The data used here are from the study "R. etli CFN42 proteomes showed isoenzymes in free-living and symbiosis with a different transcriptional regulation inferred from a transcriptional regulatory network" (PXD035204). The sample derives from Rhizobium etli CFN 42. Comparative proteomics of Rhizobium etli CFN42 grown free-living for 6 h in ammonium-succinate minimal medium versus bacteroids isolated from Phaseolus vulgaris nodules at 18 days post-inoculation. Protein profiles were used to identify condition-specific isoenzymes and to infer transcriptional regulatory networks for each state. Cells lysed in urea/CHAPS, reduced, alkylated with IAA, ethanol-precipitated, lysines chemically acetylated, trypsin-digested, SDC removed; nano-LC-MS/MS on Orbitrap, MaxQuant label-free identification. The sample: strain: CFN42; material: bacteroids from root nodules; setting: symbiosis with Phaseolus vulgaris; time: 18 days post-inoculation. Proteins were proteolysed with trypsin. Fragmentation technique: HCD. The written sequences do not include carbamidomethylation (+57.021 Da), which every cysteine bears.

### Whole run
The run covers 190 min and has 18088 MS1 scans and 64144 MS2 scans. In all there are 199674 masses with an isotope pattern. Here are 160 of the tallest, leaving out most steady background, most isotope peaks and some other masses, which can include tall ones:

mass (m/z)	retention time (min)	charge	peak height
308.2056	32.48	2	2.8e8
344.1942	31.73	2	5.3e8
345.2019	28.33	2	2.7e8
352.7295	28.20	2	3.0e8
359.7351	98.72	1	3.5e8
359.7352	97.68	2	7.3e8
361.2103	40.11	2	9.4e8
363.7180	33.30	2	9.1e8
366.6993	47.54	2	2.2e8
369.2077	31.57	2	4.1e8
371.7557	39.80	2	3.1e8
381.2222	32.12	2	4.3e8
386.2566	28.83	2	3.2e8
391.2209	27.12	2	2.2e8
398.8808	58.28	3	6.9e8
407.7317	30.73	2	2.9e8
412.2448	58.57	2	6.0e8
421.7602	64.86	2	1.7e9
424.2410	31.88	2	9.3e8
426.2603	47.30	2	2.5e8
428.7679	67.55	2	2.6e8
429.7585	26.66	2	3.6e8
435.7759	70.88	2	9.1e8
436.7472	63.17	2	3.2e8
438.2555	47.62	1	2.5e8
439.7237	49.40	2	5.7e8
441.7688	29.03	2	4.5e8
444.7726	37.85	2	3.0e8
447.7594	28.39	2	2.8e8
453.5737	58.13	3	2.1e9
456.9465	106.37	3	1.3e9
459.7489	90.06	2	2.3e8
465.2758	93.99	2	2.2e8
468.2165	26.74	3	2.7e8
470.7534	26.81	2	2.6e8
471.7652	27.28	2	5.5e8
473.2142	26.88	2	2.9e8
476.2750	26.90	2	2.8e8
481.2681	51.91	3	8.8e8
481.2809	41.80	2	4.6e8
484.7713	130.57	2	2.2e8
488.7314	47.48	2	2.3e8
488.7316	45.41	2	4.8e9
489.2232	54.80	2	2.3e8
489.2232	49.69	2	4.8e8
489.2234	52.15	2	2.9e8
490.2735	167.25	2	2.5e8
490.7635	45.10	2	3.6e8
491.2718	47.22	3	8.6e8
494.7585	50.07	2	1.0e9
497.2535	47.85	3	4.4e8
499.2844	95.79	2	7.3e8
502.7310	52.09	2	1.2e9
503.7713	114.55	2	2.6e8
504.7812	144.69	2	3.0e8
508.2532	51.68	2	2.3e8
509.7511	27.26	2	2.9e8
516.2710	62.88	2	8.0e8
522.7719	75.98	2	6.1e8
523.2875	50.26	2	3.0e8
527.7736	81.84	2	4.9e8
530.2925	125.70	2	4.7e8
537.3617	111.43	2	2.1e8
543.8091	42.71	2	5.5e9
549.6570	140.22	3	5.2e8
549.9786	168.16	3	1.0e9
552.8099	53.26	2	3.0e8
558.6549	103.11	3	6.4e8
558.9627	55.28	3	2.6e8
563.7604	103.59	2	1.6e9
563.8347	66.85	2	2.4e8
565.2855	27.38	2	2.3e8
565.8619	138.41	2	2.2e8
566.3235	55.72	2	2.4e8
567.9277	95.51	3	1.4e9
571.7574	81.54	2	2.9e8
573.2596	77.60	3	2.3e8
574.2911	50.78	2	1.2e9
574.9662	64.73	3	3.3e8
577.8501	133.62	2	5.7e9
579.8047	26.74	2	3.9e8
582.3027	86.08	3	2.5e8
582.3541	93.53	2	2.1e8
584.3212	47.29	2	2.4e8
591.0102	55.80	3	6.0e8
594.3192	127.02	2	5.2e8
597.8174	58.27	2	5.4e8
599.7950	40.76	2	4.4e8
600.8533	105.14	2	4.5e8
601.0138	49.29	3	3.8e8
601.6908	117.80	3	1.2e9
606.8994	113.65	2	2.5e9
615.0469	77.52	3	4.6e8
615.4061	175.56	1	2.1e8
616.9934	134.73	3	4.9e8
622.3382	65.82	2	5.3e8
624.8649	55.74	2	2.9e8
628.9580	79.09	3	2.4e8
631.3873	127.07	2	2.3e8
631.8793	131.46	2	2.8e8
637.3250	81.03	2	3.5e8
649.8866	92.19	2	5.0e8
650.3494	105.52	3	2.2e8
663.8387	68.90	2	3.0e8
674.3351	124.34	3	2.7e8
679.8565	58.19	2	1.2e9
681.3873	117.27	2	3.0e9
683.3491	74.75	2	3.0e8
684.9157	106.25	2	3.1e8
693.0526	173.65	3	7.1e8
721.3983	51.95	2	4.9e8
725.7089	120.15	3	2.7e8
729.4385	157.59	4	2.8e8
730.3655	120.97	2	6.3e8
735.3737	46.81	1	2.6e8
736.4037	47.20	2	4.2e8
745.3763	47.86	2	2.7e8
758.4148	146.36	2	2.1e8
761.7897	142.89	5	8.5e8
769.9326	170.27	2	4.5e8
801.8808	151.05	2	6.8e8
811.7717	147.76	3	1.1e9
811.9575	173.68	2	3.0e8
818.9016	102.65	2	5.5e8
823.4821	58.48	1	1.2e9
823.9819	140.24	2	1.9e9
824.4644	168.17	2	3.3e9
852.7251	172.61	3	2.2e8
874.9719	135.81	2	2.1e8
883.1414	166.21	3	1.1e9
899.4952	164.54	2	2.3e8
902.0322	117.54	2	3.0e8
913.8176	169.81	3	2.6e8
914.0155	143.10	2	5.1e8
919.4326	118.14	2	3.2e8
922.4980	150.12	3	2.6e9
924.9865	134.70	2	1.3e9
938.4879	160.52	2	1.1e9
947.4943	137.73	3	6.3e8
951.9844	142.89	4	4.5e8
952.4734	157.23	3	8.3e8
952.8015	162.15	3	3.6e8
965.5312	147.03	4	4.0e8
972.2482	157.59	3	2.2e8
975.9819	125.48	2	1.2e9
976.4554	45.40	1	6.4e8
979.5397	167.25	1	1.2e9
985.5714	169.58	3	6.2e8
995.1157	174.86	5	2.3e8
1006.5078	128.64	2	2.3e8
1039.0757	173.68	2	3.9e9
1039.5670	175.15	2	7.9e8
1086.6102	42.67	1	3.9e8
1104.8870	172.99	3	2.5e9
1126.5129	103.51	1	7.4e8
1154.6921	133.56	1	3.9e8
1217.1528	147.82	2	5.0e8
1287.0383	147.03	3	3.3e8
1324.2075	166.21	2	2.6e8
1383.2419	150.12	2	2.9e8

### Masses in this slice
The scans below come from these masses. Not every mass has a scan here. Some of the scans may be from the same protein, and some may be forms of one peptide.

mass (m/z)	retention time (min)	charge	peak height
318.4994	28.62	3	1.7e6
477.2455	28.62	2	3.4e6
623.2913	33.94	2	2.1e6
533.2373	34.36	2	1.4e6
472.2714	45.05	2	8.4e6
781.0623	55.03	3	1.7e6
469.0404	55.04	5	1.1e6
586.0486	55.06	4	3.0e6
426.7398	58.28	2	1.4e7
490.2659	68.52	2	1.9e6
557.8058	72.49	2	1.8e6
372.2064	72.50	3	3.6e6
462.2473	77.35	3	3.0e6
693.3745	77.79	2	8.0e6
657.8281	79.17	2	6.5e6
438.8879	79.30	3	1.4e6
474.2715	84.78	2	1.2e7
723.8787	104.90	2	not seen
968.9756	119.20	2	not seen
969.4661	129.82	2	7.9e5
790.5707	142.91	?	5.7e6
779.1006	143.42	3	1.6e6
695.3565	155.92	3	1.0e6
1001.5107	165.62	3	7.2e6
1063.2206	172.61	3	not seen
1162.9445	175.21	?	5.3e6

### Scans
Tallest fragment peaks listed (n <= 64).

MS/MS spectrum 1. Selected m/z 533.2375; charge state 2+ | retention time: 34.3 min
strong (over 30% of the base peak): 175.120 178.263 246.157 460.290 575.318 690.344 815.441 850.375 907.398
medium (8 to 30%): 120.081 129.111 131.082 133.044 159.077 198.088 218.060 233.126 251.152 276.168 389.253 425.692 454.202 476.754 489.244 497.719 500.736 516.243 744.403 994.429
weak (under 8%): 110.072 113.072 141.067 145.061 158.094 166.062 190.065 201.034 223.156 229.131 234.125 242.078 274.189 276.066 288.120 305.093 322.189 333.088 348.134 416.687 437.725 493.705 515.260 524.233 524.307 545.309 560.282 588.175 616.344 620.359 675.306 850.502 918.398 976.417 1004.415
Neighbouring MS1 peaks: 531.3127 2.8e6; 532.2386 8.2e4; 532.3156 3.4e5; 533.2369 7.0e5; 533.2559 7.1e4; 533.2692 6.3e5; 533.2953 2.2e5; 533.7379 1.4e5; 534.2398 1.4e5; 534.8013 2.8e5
Peaks accounted for: 175.120 = y1; 276.168 = y2; 389.253 = y3; 460.290 = y4; 575.318 = y5; 690.344 = y6; 850.375 = y7; 425.692 = y7^2; 907.398 = y8; 454.202 = y8^2; 994.429 = y9; 497.719 = y9^2; 159.077 = b2; 158.094 = y1-NH3; 416.687 = y7-H2O^2; 976.417 = y9-H2O; 141.067 = b2-H2O; 198.088 = b3-H2O; 588.175 = b6-H2O; 131.082 = a2; 524.233 = precursor-H2O^2; 145.061 = int SG; 190.065 = int GC-CO; 218.060 = int GC; 276.066 = int CD; 305.093 = int SGC; 333.088 = int GCD; 133.044 = immonium C(cam)
Peptide matches:
* ASGCDDALTR: 0.99
Protein: Isopentenyl-diphosphate delta-isomerase (fni, Q8KLD3)
Another precursor seems to contribute: LHAQAAAEVR, charge 2, m/z 533.30; its peaks: 251.152 = b2; 274.189 = y2; 322.189 = b3; 545.309 = y5; 616.344 = y6; 744.403 = y7; 815.441 = y8

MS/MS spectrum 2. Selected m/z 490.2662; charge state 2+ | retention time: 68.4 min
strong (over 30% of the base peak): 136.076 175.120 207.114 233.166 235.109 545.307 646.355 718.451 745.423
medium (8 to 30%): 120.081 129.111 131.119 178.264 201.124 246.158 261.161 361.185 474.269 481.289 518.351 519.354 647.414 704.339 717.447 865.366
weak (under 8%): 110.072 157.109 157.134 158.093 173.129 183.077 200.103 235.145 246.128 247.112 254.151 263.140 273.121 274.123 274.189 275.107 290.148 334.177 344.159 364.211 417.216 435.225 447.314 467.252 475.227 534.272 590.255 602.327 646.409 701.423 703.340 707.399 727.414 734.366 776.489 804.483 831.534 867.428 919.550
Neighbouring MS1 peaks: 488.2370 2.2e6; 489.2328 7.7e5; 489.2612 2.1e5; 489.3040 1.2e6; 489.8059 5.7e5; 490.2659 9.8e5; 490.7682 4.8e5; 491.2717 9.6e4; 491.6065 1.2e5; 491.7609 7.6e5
Peaks accounted for: 175.120 = y1; 290.148 = y2; 361.185 = y3; 474.269 = y4; 545.307 = y5; 646.355 = y6; 745.423 = y7; 235.109 = b2; 334.177 = b3; 435.225 = b4; 157.109 = y1-H2O; 158.093 = y1-NH3; 273.121 = y2-NH3; 344.159 = y3-NH3; 727.414 = y7-H2O; 364.211 = y7-H2O^2; 417.216 = b4-H2O; 207.114 = a2; 173.129 = int VT-CO; 201.124 = int VT; 235.145 = int YV-CO; 263.140 = int YV; 136.076 = immonium Y
Peptide matches:
* AYVTALADR: 0.99
Protein: Bifunctional NAD(P)H-hydrate repair enzyme (nnrE, Q2K8E8)

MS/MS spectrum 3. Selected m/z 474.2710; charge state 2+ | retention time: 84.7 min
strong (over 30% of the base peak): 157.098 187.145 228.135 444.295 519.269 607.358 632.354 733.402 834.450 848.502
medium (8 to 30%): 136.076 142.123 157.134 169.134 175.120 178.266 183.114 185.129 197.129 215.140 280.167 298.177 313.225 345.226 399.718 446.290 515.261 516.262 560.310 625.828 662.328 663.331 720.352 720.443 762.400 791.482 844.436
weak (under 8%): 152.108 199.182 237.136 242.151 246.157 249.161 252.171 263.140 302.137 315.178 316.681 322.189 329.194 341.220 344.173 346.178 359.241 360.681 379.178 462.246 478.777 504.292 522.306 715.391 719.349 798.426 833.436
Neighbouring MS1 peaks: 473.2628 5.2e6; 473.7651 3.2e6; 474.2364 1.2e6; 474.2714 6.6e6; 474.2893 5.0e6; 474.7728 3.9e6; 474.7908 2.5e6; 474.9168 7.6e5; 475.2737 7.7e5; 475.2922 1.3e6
Peaks accounted for: 175.120 = y1; 462.246 = y3; 519.269 = y4; 632.354 = y5; 316.681 = y5^2; 733.402 = y6; 834.450 = y7; 215.140 = b2; 344.173 = y2-NH3; 715.391 = y6-H2O; 197.129 = b2-H2O; 298.177 = b3-H2O; 187.145 = a2
Peptide matches:
* LTTIGTWR: 0.99
Protein: Riboflavin synthase (ribE, Q2KA22)
Another precursor seems to contribute: VGALYVVAR, charge 2, m/z 474.29; its peaks: 157.098 = b2; 228.135 = b3; 246.157 = y2; 341.220 = b4; 345.226 = y3; 444.295 = y4; 607.358 = y5; 720.443 = y6; 791.482 = y7; 848.502 = y8

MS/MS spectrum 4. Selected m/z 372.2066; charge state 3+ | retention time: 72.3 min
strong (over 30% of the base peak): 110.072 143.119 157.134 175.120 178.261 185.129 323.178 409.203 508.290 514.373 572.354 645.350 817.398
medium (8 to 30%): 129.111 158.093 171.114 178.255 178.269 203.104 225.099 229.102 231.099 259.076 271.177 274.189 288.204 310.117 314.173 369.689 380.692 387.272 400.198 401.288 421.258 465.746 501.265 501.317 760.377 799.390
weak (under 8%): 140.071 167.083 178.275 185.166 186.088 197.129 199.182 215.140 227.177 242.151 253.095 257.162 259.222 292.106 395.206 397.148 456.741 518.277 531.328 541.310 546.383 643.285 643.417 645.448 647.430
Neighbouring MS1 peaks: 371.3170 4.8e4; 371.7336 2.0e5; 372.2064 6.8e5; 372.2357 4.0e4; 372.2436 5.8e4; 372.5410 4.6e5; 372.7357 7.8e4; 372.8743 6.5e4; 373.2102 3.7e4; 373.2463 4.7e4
Peaks accounted for: 175.120 = y1; 274.189 = y2; 421.258 = y3; 508.290 = y4; 645.350 = y5; 323.178 = y5^2; 760.377 = y6; 380.692 = y6^2; 817.398 = y7; 409.203 = y7^2; 465.746 = y8^2; 501.265 = y9^2; 185.129 = b2; 158.093 = y1-NH3; 257.162 = y2-NH3; 314.173 = y5-H2O^2; 799.390 = y7-H2O; 400.198 = y7-H2O^2; 456.741 = y8-H2O^2; 157.134 = a2; 143.119 = int IG-CO; 171.114 = int IG; 225.099 = int HS; 242.151 = int AIG; 253.095 = int DH; 310.117 = int GDH; 397.148 = int GDHS; 110.072 = immonium H
Peptide matches:
* IAIGDHSFVR: 0.99
Protein: Probable acetyltransferase protein (RHE_CH00750, Q2KC72)

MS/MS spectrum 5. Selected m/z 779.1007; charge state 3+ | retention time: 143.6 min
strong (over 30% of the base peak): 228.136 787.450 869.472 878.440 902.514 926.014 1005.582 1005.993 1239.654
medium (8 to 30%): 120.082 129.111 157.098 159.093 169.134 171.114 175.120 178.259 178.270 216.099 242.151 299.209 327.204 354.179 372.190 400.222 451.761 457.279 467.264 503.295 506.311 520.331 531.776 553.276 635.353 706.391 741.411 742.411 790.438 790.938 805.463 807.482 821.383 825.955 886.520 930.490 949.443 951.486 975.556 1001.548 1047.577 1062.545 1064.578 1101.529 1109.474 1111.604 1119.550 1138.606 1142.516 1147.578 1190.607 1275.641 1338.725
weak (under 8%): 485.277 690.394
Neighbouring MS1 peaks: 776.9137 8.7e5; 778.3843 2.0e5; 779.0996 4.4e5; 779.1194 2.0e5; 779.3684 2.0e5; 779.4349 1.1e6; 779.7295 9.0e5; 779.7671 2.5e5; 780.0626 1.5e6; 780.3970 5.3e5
Peaks accounted for: 175.120 = y1; 690.394 = y6; 787.450 = y7; 886.520 = y8; 1001.548 = y9; 1138.606 = y10; 1239.654 = y11; 1338.725 = y12; 790.438 = y15^2; 825.955 = y16^2; 869.472 = y17^2; 926.014 = y18^2; 975.556 = y19^2; 1047.577 = y21^2; 1111.604 = y23^2; 741.411 = y23^3; 171.114 = b2; 242.151 = b3; 485.277 = b6; 467.264 = b6-H2O; 457.279 = a6; 216.099 = int AGS; 790.938 = y15^2 13C
Peptide matches:
* IGAGSVISAGAIVTHDVPPGVVYR: 0.99
Protein: Probable acetyltransferase protein (RHE_CH00750, Q2KC72)

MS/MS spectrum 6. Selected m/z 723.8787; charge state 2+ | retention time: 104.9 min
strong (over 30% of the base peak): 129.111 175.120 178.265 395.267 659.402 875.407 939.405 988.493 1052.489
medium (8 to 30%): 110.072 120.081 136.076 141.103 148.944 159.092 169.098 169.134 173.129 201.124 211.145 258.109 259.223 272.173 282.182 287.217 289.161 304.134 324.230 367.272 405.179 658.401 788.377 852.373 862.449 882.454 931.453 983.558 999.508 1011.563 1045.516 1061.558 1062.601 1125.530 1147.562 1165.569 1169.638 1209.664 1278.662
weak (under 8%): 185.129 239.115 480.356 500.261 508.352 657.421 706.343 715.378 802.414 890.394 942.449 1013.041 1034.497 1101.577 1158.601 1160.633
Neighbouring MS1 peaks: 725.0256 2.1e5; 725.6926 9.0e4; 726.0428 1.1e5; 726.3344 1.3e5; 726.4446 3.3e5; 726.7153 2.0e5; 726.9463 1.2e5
Peaks accounted for: 175.120 = y1; 272.173 = y2; 852.373 = y8; 939.405 = y9; 1052.489 = y10; 1165.569 = y11; 1278.662 = y12; 169.098 = b2; 282.182 = b3; 395.267 = b4; 508.352 = b5; 788.377 = y8-CH4SO; 875.407 = y9-CH4SO; 988.493 = y10-CH4SO; 1101.577 = y11-CH4SO; 1147.562 = y11-H2O; 141.103 = a2; 367.272 = a4; 480.356 = a5; 324.230 = int PLL
Peptide matches:
* APLLISSM(ox)TGGMPR: 0.80
* APLLISSMTGGM(ox)PR: 0.15
Protein: Isopentenyl-diphosphate delta-isomerase (fni, Q8KLD3)

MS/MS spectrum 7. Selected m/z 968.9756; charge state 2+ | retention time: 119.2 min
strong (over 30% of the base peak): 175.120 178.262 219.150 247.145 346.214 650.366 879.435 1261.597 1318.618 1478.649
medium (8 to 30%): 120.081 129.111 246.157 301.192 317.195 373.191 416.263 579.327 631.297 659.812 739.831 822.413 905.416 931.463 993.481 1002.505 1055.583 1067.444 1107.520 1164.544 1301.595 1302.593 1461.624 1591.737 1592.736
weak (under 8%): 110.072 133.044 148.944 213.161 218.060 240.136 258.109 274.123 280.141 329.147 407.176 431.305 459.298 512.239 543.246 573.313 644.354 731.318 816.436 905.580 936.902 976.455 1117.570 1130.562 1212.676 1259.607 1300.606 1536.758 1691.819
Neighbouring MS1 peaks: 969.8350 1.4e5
Peaks accounted for: 175.120 = y1; 246.157 = y2; 317.195 = y3; 416.263 = y4; 579.327 = y5; 650.366 = y6; 822.413 = y8; 879.435 = y9; 993.481 = y10; 1107.520 = y11; 1164.544 = y12; 1261.597 = y13; 631.297 = y13^2; 1318.618 = y14; 659.812 = y14^2; 1478.649 = y15; 739.831 = y15^2; 1591.737 = y16; 247.145 = b2; 346.214 = b3; 459.298 = b4; 976.455 = y10-NH3; 1300.606 = y14-H2O; 1301.595 = y14-NH3; 1461.624 = y15-NH3; 731.318 = y15-NH3^2; 219.150 = a2; 431.305 = a4; 213.161 = int VL; 218.060 = int CG; 274.123 = int LC; 373.191 = int VLC; 120.081 = immonium F; 133.044 = immonium C(cam); 1302.593 = y14-NH3 13C; 1592.736 = y16 13C
Peptide matches:
* FVVLCGPGNNGGDAYVAAR: 0.75
* FVVICGPGNNGGDAYVAAR: 0.25
Protein: Bifunctional NAD(P)H-hydrate repair enzyme (nnrE, Q2K8E8)

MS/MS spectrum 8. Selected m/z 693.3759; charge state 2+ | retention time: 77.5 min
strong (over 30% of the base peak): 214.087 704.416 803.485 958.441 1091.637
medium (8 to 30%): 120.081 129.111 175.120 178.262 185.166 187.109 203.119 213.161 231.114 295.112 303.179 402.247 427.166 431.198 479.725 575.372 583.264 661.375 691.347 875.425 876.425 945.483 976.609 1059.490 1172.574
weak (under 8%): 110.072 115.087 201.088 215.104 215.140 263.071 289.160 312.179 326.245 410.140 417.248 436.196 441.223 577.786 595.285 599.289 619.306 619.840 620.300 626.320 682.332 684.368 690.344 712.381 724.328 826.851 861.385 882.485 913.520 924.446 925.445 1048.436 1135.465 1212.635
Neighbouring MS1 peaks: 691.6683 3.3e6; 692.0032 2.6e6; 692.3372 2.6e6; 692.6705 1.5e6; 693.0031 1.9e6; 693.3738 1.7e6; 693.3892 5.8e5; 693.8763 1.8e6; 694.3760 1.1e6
Peaks accounted for: 175.120 = y1; 595.285 = y5; 724.328 = y6; 861.385 = y7; 431.198 = y7^2; 958.441 = y8; 479.725 = y8^2; 1059.490 = y9; 1172.574 = y10; 213.161 = b2; 326.245 = b3; 577.786 = y10-H2O^2; 185.166 = a2; 110.072 = immonium H; 120.081 = immonium F
Peptide matches:
* LVLTPHEGEFSR as its M+1 isotope: 0.90
Protein: Bifunctional NAD(P)H-hydrate repair enzyme (nnrE, Q2K8E8)

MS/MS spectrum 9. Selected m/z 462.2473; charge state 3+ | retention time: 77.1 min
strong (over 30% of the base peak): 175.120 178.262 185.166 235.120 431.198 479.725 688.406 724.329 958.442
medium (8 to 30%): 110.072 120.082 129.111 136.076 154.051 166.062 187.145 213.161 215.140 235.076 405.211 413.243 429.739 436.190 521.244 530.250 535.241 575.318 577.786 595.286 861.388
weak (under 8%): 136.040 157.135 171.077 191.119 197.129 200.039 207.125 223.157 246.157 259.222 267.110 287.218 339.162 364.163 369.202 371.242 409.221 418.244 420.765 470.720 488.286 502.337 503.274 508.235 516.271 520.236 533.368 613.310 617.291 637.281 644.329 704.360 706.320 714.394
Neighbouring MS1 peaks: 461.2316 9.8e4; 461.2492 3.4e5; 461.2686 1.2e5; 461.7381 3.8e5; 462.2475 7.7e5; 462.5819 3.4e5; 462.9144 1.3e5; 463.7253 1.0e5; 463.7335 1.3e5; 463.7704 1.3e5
Peaks accounted for: 175.120 = y1; 409.221 = y3; 595.286 = y5; 724.329 = y6; 861.388 = y7; 431.198 = y7^2; 958.442 = y8; 479.725 = y8^2; 530.250 = y9^2; 213.161 = b2; 706.320 = y6-H2O; 470.720 = y8-H2O^2; 577.786 = y10-H2O^2; 185.166 = a2; 187.145 = int LT-CO; 197.129 = int LT-H2O; 207.125 = int PH-CO; 215.140 = int LT; 235.120 = int PH; 267.110 = int HE; 364.163 = int PHE; 110.072 = immonium H; 120.082 = immonium F
Peptide matches:
* LVLTPHEGEFSR: 0.99
Protein: Bifunctional NAD(P)H-hydrate repair enzyme (nnrE, Q2K8E8)

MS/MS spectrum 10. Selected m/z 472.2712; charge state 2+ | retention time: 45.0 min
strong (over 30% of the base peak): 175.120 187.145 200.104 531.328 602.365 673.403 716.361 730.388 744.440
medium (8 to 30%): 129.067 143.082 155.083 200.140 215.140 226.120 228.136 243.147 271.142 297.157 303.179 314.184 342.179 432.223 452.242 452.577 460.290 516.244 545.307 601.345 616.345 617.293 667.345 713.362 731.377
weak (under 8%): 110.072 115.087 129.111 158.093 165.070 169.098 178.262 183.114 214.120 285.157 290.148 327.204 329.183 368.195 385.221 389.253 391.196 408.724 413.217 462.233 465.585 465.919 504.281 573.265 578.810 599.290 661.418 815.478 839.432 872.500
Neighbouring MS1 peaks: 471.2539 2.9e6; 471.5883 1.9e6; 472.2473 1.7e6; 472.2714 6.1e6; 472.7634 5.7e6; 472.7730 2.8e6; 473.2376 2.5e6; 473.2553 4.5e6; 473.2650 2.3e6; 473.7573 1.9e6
Peaks accounted for: 175.120 = y1; 389.253 = y3; 460.290 = y4; 531.328 = y5; 602.365 = y6; 673.403 = y7; 744.440 = y8; 815.478 = y9; 872.500 = y10; 129.067 = b2; 200.104 = b3; 271.142 = b4; 342.179 = b5; 413.217 = b6; 158.093 = y1-NH3; 243.147 = a4; 314.184 = a5; 385.221 = a6; 214.120 = int AAA; 285.157 = int AAAA
Peptide matches:
* AGAAAAAATLR: 0.99
Protein: Bifunctional NAD(P)H-hydrate repair enzyme (nnrE, Q2K8E8)

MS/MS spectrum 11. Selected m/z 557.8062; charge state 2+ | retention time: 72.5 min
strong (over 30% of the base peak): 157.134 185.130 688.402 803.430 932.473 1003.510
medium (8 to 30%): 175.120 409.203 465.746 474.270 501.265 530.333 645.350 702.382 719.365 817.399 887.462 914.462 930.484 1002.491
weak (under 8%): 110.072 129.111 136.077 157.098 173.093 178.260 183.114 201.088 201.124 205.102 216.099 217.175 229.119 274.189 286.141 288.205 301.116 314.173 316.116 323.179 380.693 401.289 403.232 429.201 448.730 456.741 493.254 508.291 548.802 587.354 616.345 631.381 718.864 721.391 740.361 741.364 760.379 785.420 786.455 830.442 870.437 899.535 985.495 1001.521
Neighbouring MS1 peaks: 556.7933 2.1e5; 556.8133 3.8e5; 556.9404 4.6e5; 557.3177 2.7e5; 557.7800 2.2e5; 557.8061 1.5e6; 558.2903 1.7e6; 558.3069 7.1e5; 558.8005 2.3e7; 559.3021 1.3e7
The same neutral mass as scan 4, in a different charge state and at about the same time. Shared peaks include scan 4's y5, y5^2, y6, y6^2, y7, y7^2, y8^2 and y9^2.
Peaks accounted for: 175.120 = y1; 274.189 = y2; 508.291 = y4; 645.350 = y5; 323.179 = y5^2; 760.379 = y6; 380.693 = y6^2; 817.399 = y7; 409.203 = y7^2; 930.484 = y8; 465.746 = y8^2; 1001.521 = y9; 501.265 = y9^2; 185.130 = b2; 314.173 = y5-H2O^2; 456.741 = y8-H2O^2; 157.134 = a2; 548.802 = precursor-H2O^2; 110.072 = immonium H
Peptide matches:
* IAIGDHSFVR: 0.99
Protein: Probable acetyltransferase protein (RHE_CH00750, Q2KC72)
Another precursor seems to contribute: IDGQDIAEVR, charge 2, m/z 558.29; its peaks: 229.119 = b2; 286.141 = b3; 403.232 = y3; 474.270 = y4; 587.354 = y5; 702.382 = y6; 830.442 = y7; 887.462 = y8; 1002.491 = y9

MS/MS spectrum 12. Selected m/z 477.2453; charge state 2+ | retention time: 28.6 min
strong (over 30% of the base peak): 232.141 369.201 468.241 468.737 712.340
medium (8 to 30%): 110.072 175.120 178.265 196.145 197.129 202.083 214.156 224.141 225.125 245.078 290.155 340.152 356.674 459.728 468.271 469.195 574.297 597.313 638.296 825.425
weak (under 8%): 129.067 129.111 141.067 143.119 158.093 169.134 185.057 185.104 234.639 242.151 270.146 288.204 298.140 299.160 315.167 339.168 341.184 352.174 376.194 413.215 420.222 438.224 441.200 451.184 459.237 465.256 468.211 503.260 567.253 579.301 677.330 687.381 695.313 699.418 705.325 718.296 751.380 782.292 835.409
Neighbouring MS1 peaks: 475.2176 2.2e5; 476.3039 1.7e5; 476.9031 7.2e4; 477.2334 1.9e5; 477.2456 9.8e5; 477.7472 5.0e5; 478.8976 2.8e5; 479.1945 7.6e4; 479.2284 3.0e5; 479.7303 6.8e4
Peaks accounted for: 175.120 = y1; 232.141 = y2; 369.201 = y3; 468.271 = y4; 234.639 = y4^2; 597.313 = y5; 299.160 = y5^2; 712.340 = y6; 356.674 = y6^2; 825.425 = y7; 413.215 = y7^2; 242.151 = b2; 158.093 = y1-NH3; 352.174 = y3-NH3; 579.301 = y5-H2O; 290.155 = y5-H2O^2; 695.313 = y6-NH3; 224.141 = b2-H2O; 225.125 = b2-NH3; 339.168 = b3-H2O; 340.152 = b3-NH3; 468.211 = b4-H2O; 469.195 = b4-NH3; 705.325 = b6-NH3; 214.156 = a2; 468.241 = precursor-H2O^2; 468.737 = precursor-NH3^2; 245.078 = int DE; 110.072 = immonium H
Peptide matches:
* QLDEVHGR: 0.99
Protein: Probable acetyltransferase protein (RHE_CH00750, Q2KC72)

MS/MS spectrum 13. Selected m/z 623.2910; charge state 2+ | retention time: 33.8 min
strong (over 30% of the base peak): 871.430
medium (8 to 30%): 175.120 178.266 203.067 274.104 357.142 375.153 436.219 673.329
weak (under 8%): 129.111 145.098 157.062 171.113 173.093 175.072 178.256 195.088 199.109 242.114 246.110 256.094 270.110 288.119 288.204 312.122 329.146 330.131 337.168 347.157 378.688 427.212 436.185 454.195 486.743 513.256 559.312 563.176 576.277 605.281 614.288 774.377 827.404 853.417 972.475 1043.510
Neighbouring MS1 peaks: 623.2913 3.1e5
Peaks accounted for: 175.120 = y1; 576.277 = y5; 673.329 = y6; 337.168 = y6^2; 774.377 = y7; 871.430 = y8; 436.219 = y8^2; 972.475 = y9; 486.743 = y9^2; 1043.510 = y10; 203.067 = b2; 274.104 = b3; 375.153 = b4; 378.688 = y7-H2O^2; 853.417 = y8-H2O; 427.212 = y8-H2O^2; 513.256 = y10-H2O^2; 256.094 = b3-H2O; 357.142 = b4-H2O; 454.195 = b5-H2O; 175.072 = a2; 246.110 = a3; 347.157 = a4; 614.288 = precursor-H2O^2; 145.098 = int AT-CO; 171.113 = int TP-CO; 173.093 = int AT; 199.109 = int TP; 270.110 = int DAT-H2O; 288.119 = int DAT
Peptide matches:
* SDATPTPNTADR: 0.99
Protein: Isopentenyl-diphosphate delta-isomerase (fni, Q8KLD3)

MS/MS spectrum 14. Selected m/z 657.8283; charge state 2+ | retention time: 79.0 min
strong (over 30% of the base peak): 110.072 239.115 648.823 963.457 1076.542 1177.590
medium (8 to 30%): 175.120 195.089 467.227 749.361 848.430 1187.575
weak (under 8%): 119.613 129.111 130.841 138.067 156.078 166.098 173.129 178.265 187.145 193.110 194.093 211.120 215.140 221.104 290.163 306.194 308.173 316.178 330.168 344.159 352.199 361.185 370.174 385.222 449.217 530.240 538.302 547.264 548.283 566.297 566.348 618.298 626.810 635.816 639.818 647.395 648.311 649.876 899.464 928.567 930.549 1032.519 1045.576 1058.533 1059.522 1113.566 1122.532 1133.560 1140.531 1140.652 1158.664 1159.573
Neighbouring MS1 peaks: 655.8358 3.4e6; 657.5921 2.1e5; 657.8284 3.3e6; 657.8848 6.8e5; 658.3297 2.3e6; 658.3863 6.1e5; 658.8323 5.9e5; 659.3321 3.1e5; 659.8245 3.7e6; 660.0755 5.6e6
Peaks accounted for: 175.120 = y1; 361.185 = y3; 547.264 = y4; 648.311 = y5; 749.361 = y6; 848.430 = y7; 963.457 = y8; 1076.542 = y9; 1177.590 = y10; 239.115 = b2; 352.199 = b3; 467.227 = b4; 566.297 = b5; 1140.531 = b10; 344.159 = y3-NH3; 530.240 = y4-NH3; 1058.533 = y9-H2O; 1059.522 = y9-NH3; 1159.573 = y10-H2O; 221.104 = b2-H2O; 449.217 = b4-H2O; 548.283 = b5-H2O; 1122.532 = b10-H2O; 211.120 = a2; 538.302 = a5; 648.823 = precursor-H2O^2; 187.145 = int TL-CO; 215.140 = int TL; 330.168 = int TLD; 110.072 = immonium H
Peptide matches:
* HTLDVTTWGER: 0.99
Protein: Riboflavin synthase (ribE, Q2KA22)

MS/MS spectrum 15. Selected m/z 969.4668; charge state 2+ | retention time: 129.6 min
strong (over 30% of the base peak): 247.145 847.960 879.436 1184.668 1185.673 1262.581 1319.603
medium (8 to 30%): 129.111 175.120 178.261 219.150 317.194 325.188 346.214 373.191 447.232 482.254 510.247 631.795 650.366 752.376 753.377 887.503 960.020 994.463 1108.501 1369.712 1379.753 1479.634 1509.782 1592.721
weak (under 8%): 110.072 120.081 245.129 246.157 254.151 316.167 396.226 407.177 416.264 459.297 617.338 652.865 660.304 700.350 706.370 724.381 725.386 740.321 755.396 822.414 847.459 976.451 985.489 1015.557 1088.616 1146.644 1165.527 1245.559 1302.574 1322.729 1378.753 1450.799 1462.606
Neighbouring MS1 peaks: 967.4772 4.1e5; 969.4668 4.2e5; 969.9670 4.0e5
Peaks accounted for: 175.120 = y1; 246.157 = y2; 317.194 = y3; 416.264 = y4; 650.366 = y6; 822.414 = y8; 879.436 = y9; 994.463 = y10; 1108.501 = y11; 1165.527 = y12; 1262.581 = y13; 631.795 = y13^2; 1319.603 = y14; 660.304 = y14^2; 1479.634 = y15; 740.321 = y15^2; 1592.721 = y16; 247.145 = b2; 346.214 = b3; 459.297 = b4; 976.451 = y10-H2O; 1245.559 = y13-NH3; 1302.574 = y14-NH3; 1462.606 = y15-NH3; 755.396 = b7-H2O; 219.150 = a2; 373.191 = int VLC; 120.081 = immonium F
Peptide matches:
* FVVLCGPGNN(deam)GGDAYVAAR: 0.50
* FVVICGPGNN(deam)GGDAYVAAR: 0.50
Protein: Bifunctional NAD(P)H-hydrate repair enzyme (nnrE, Q2K8E8)

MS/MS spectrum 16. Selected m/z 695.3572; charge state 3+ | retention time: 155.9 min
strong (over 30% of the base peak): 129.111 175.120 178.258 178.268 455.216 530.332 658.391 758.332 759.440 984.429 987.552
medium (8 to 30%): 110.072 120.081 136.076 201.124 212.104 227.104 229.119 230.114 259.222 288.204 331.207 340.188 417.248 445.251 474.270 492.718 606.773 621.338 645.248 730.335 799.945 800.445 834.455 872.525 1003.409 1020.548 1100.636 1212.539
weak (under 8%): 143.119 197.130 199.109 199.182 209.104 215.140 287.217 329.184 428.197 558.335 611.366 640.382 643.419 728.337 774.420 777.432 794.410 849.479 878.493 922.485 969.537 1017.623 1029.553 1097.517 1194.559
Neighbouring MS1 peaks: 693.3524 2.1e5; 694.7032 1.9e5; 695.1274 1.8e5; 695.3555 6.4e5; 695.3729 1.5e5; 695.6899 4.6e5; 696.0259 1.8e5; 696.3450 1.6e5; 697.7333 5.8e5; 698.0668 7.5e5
Peaks accounted for: 175.120 = y1; 288.204 = y2; 417.248 = y3; 530.332 = y4; 658.391 = y5; 759.440 = y6; 872.525 = y7; 987.552 = y8; 1100.636 = y9; 645.248 = b5; 758.332 = b6; 428.197 = b7^2; 984.429 = b8; 492.718 = b8^2; 1097.517 = b9; 1212.539 = b10; 606.773 = b10^2; 640.382 = y5-H2O; 969.537 = y8-H2O; 730.335 = a6; 197.130 = int LT-H2O; 199.109 = int PE-CO; 201.124 = int LD-CO; 212.104 = int TQ-H2O; 215.140 = int LT; 227.104 = int PE; 229.119 = int LD; 230.114 = int TQ; 340.188 = int LPE; 455.216 = int PELD; 110.072 = immonium H; 120.081 = immonium F
Peptide matches:
* FEHCALPELDLTQIELR: 0.99
Protein: Isopentenyl-diphosphate delta-isomerase (fni, Q8KLD3)

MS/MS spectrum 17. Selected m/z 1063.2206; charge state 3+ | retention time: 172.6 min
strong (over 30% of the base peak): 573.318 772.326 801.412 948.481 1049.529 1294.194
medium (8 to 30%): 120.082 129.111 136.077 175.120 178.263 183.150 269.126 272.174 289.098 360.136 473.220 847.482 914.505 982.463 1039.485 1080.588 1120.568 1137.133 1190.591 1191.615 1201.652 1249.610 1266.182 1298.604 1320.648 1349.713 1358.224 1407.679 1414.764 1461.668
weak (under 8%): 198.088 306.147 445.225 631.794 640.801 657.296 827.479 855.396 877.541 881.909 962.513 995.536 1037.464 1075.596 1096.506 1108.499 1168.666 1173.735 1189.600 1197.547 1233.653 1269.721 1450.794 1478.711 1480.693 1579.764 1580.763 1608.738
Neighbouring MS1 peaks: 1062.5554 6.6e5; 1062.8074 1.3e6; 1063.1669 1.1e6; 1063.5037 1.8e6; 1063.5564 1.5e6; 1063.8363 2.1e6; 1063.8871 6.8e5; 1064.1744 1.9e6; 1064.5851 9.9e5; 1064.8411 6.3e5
Peaks accounted for: 175.120 = y1; 847.482 = y9; 962.513 = y10; 1075.596 = y11; 995.536 = y20^2; 1080.588 = y22^2; 1137.133 = y23^2; 1201.652 = y24^2; 1294.194 = y26^2; 1358.224 = y27^2; 1414.764 = y28^2; 289.098 = b3; 360.136 = b4; 473.220 = b5; 1349.713 = y27-NH3^2; 1190.591 = b24-H2O^2; 445.225 = a5; 120.082 = immonium F; 136.077 = immonium Y
Peptide matches:
* AGCALQGQELGLYRPGAGDVVIDGLFGAGLGR: 0.90
Protein: Bifunctional NAD(P)H-hydrate repair enzyme (nnrE, Q2K8E8)
Another precursor seems to contribute: VRGDNDDPLGGTTYFTASAEATFPMPGFPR, charge 3, m/z 1063.17; its peaks: 272.174 = y2; 573.318 = y5; 657.296 = b6; 772.326 = b7; 801.412 = y7; 948.481 = y8; 982.463 = b9; 1039.485 = b10; 1049.529 = y9; 1096.506 = b11; 1120.568 = y10; 1249.610 = y11; 1298.604 = b13; 1320.648 = y12; 1407.679 = y13; 1461.668 = b14; 1478.711 = y14; 1579.764 = y15; 1608.738 = b15

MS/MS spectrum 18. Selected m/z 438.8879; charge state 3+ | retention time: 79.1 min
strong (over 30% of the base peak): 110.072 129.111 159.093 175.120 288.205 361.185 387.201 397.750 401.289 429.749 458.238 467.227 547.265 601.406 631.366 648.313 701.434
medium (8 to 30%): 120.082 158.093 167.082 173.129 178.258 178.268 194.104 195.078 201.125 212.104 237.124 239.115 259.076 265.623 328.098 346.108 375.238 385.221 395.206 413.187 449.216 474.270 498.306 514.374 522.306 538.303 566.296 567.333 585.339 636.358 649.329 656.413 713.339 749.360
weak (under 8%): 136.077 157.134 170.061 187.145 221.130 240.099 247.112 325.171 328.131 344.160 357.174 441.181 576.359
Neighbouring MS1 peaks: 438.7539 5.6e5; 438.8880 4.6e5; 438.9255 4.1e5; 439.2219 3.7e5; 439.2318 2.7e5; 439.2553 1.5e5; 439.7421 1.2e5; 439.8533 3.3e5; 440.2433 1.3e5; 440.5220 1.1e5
The same neutral mass as scan 14, in a different charge state and at about the same time. Shared peaks include scan 14's b2, b4, b5, y1, y3, y4, y5 and y6.
Peaks accounted for: 175.120 = y1; 361.185 = y3; 547.265 = y4; 648.313 = y5; 749.360 = y6; 239.115 = b2; 467.227 = b4; 566.296 = b5; 158.093 = y1-NH3; 344.160 = y3-NH3; 265.623 = y4-NH3^2; 449.216 = b4-H2O; 649.329 = b6-H2O; 325.171 = b6-H2O^2; 538.303 = a5; 110.072 = immonium H; 159.093 = immonium W
Peptide matches:
* HTLDVTTWGER: 0.99
Protein: Riboflavin synthase (ribE, Q2KA22)

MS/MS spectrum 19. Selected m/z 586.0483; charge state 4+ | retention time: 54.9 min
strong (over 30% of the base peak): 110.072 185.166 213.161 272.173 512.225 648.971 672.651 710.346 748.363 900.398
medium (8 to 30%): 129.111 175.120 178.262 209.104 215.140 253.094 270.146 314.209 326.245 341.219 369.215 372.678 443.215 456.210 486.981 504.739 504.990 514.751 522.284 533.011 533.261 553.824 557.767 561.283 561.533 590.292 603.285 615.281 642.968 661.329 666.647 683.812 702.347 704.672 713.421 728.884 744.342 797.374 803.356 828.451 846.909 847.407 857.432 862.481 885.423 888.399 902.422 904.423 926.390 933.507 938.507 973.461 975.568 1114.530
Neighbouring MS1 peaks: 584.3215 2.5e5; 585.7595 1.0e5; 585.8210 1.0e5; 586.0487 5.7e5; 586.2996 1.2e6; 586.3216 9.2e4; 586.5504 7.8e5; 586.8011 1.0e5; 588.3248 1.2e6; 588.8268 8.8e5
Peaks accounted for: 175.120 = y1; 590.292 = y5; 661.329 = y6; 748.363 = y7; 885.423 = y8; 443.215 = y8^2; 1114.530 = y11; 557.767 = y11^2; 615.281 = y12^2; 683.812 = y13^2; 456.210 = y13^3; 797.374 = y15^2; 846.909 = y16^2; 904.423 = y17^2; 603.285 = y17^3; 648.971 = y18^3; 672.651 = y19^3; 504.739 = y19^4; 710.346 = y20^3; 533.011 = y20^4; 561.283 = y21^4; 213.161 = b2; 326.245 = b3; 862.481 = b8; 975.568 = b9; 728.884 = b14^2; 185.166 = a2; 209.104 = int AH; 253.094 = int HD; 110.072 = immonium H; 504.990 = y19^4 13C; 533.261 = y20^4 13C; 561.533 = y21^4 13C; 847.407 = y16^2 13C
Peptide matches:
* VLIAHDVNIHDGTAHSANATER: 0.99
Protein: Probable acetyltransferase protein (RHE_CH00750, Q2KC72)

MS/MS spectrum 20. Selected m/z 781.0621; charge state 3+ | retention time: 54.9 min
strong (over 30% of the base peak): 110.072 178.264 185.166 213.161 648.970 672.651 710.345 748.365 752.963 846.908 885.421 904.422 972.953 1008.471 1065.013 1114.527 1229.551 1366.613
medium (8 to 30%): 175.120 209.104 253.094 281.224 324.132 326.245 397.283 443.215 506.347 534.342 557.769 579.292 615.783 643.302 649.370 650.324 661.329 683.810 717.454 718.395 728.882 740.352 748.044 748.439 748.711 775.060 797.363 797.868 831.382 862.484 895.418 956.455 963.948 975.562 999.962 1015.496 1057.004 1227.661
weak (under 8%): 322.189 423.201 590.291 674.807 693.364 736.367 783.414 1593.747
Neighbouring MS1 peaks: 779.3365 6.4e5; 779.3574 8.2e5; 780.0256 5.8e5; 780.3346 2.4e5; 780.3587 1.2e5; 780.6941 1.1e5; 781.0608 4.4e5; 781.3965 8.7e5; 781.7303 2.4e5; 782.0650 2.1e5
Same neutral mass as scan 19, at another charge and at about the same time. The peaks in common include that scan's y8^2, y11, y11^2, y13^2, y16^2, y17^2, y19^3 and y20^3.
Peaks accounted for: 175.120 = y1; 590.291 = y5; 661.329 = y6; 748.365 = y7; 885.421 = y8; 443.215 = y8^2; 956.455 = y9; 1114.527 = y11; 557.769 = y11^2; 1229.551 = y12; 1366.613 = y13; 683.810 = y13^2; 740.352 = y14^2; 1593.747 = y15; 846.908 = y16^2; 904.422 = y17^2; 972.953 = y18^2; 1008.471 = y19^2; 672.651 = y19^3; 1065.013 = y20^2; 710.345 = y20^3; 748.044 = y21^3; 213.161 = b2; 326.245 = b3; 397.283 = b4; 534.342 = b5; 649.370 = b6; 748.439 = b7; 862.484 = b8; 975.562 = b9; 1227.661 = b11; 693.364 = b13^2; 728.882 = b14^2; 674.807 = y13-H2O^2; 895.418 = y17-H2O^2; 963.948 = y18-H2O^2; 999.962 = y19-NH3^2; 185.166 = a2; 506.347 = a5; 775.060 = precursor-H2O^3; 209.104 = int AH; 253.094 = int HD; 322.189 = int IAH; 324.132 = int AHD; 423.201 = int AHDV; 110.072 = immonium H
Peptide matches:
* VLIAHDVNIHDGTAHSANATER: 0.99
Protein: Probable acetyltransferase protein (RHE_CH00750, Q2KC72)

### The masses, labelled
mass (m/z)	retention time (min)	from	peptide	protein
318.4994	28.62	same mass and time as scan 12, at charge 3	QLDEVHGR	Probable acetyltransferase protein (Q2KC72)
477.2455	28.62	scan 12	QLDEVHGR	Probable acetyltransferase protein (Q2KC72)
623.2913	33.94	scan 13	SDATPTPNTADR	fni
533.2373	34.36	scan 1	ASGCDDALTR	fni
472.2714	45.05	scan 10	AGAAAAAATLR	nnrE
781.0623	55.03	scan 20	VLIAHDVNIHDGTAHSANATER	Probable acetyltransferase protein (Q2KC72)
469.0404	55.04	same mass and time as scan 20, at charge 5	VLIAHDVNIHDGTAHSANATER	Probable acetyltransferase protein (Q2KC72)
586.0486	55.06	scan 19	VLIAHDVNIHDGTAHSANATER	Probable acetyltransferase protein (Q2KC72)
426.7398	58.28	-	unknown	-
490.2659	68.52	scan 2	AYVTALADR	nnrE
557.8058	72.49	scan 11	IAIGDHSFVR	Probable acetyltransferase protein (Q2KC72)
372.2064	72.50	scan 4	IAIGDHSFVR	Probable acetyltransferase protein (Q2KC72)
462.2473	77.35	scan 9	LVLTPHEGEFSR	nnrE
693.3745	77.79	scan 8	LVLTPHEGEFSR as its M+1 isotope	nnrE
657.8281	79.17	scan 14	HTLDVTTWGER	ribE
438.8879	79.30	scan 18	HTLDVTTWGER	ribE
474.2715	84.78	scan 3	LTTIGTWR	ribE
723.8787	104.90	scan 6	APLLISSM(ox)TGGMPR (site uncertain)	fni
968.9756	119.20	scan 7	FVVLCGPGNNGGDAYVAAR (I or L uncertain)	nnrE
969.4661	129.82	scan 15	FVVLCGPGNN(deam)GGDAYVAAR (I or L uncertain)	nnrE
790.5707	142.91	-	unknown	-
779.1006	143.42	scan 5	IGAGSVISAGAIVTHDVPPGVVYR	Probable acetyltransferase protein (Q2KC72)
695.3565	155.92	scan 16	FEHCALPELDLTQIELR	fni
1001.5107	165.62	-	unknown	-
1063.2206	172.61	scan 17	AGCALQGQELGLYRPGAGDVVIDGLFGAGLGR	nnrE
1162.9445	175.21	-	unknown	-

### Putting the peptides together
- Scans 1, 6, 13 and 16: 4 peptides of Isopentenyl-diphosphate delta-isomerase (fni, Q8KLD3). These scans cover residues 9-30, 58-74 and 84-97 of its 377 residues.
- Scans 2, 7, 8, 9, 10, 15 and 17: 5 peptides of Bifunctional NAD(P)H-hydrate repair enzyme (nnrE, Q2K8E8). These scans cover residues 22-32, 40-58, 87-118, 317-325 and 354-365 of its 476 residues.
- Scans 3, 14 and 18: 2 peptides of Riboflavin synthase (ribE, Q2KA22). These scans cover residues 74-81 and 167-177 of its 203 residues.
- Scans 4, 5, 11, 12, 19 and 20: 4 peptides of Probable acetyltransferase protein (RHE_CH00750, Q2KC72). These scans cover residues 16-23, 54-63, 101-122 and 169-192 of its 203 residues.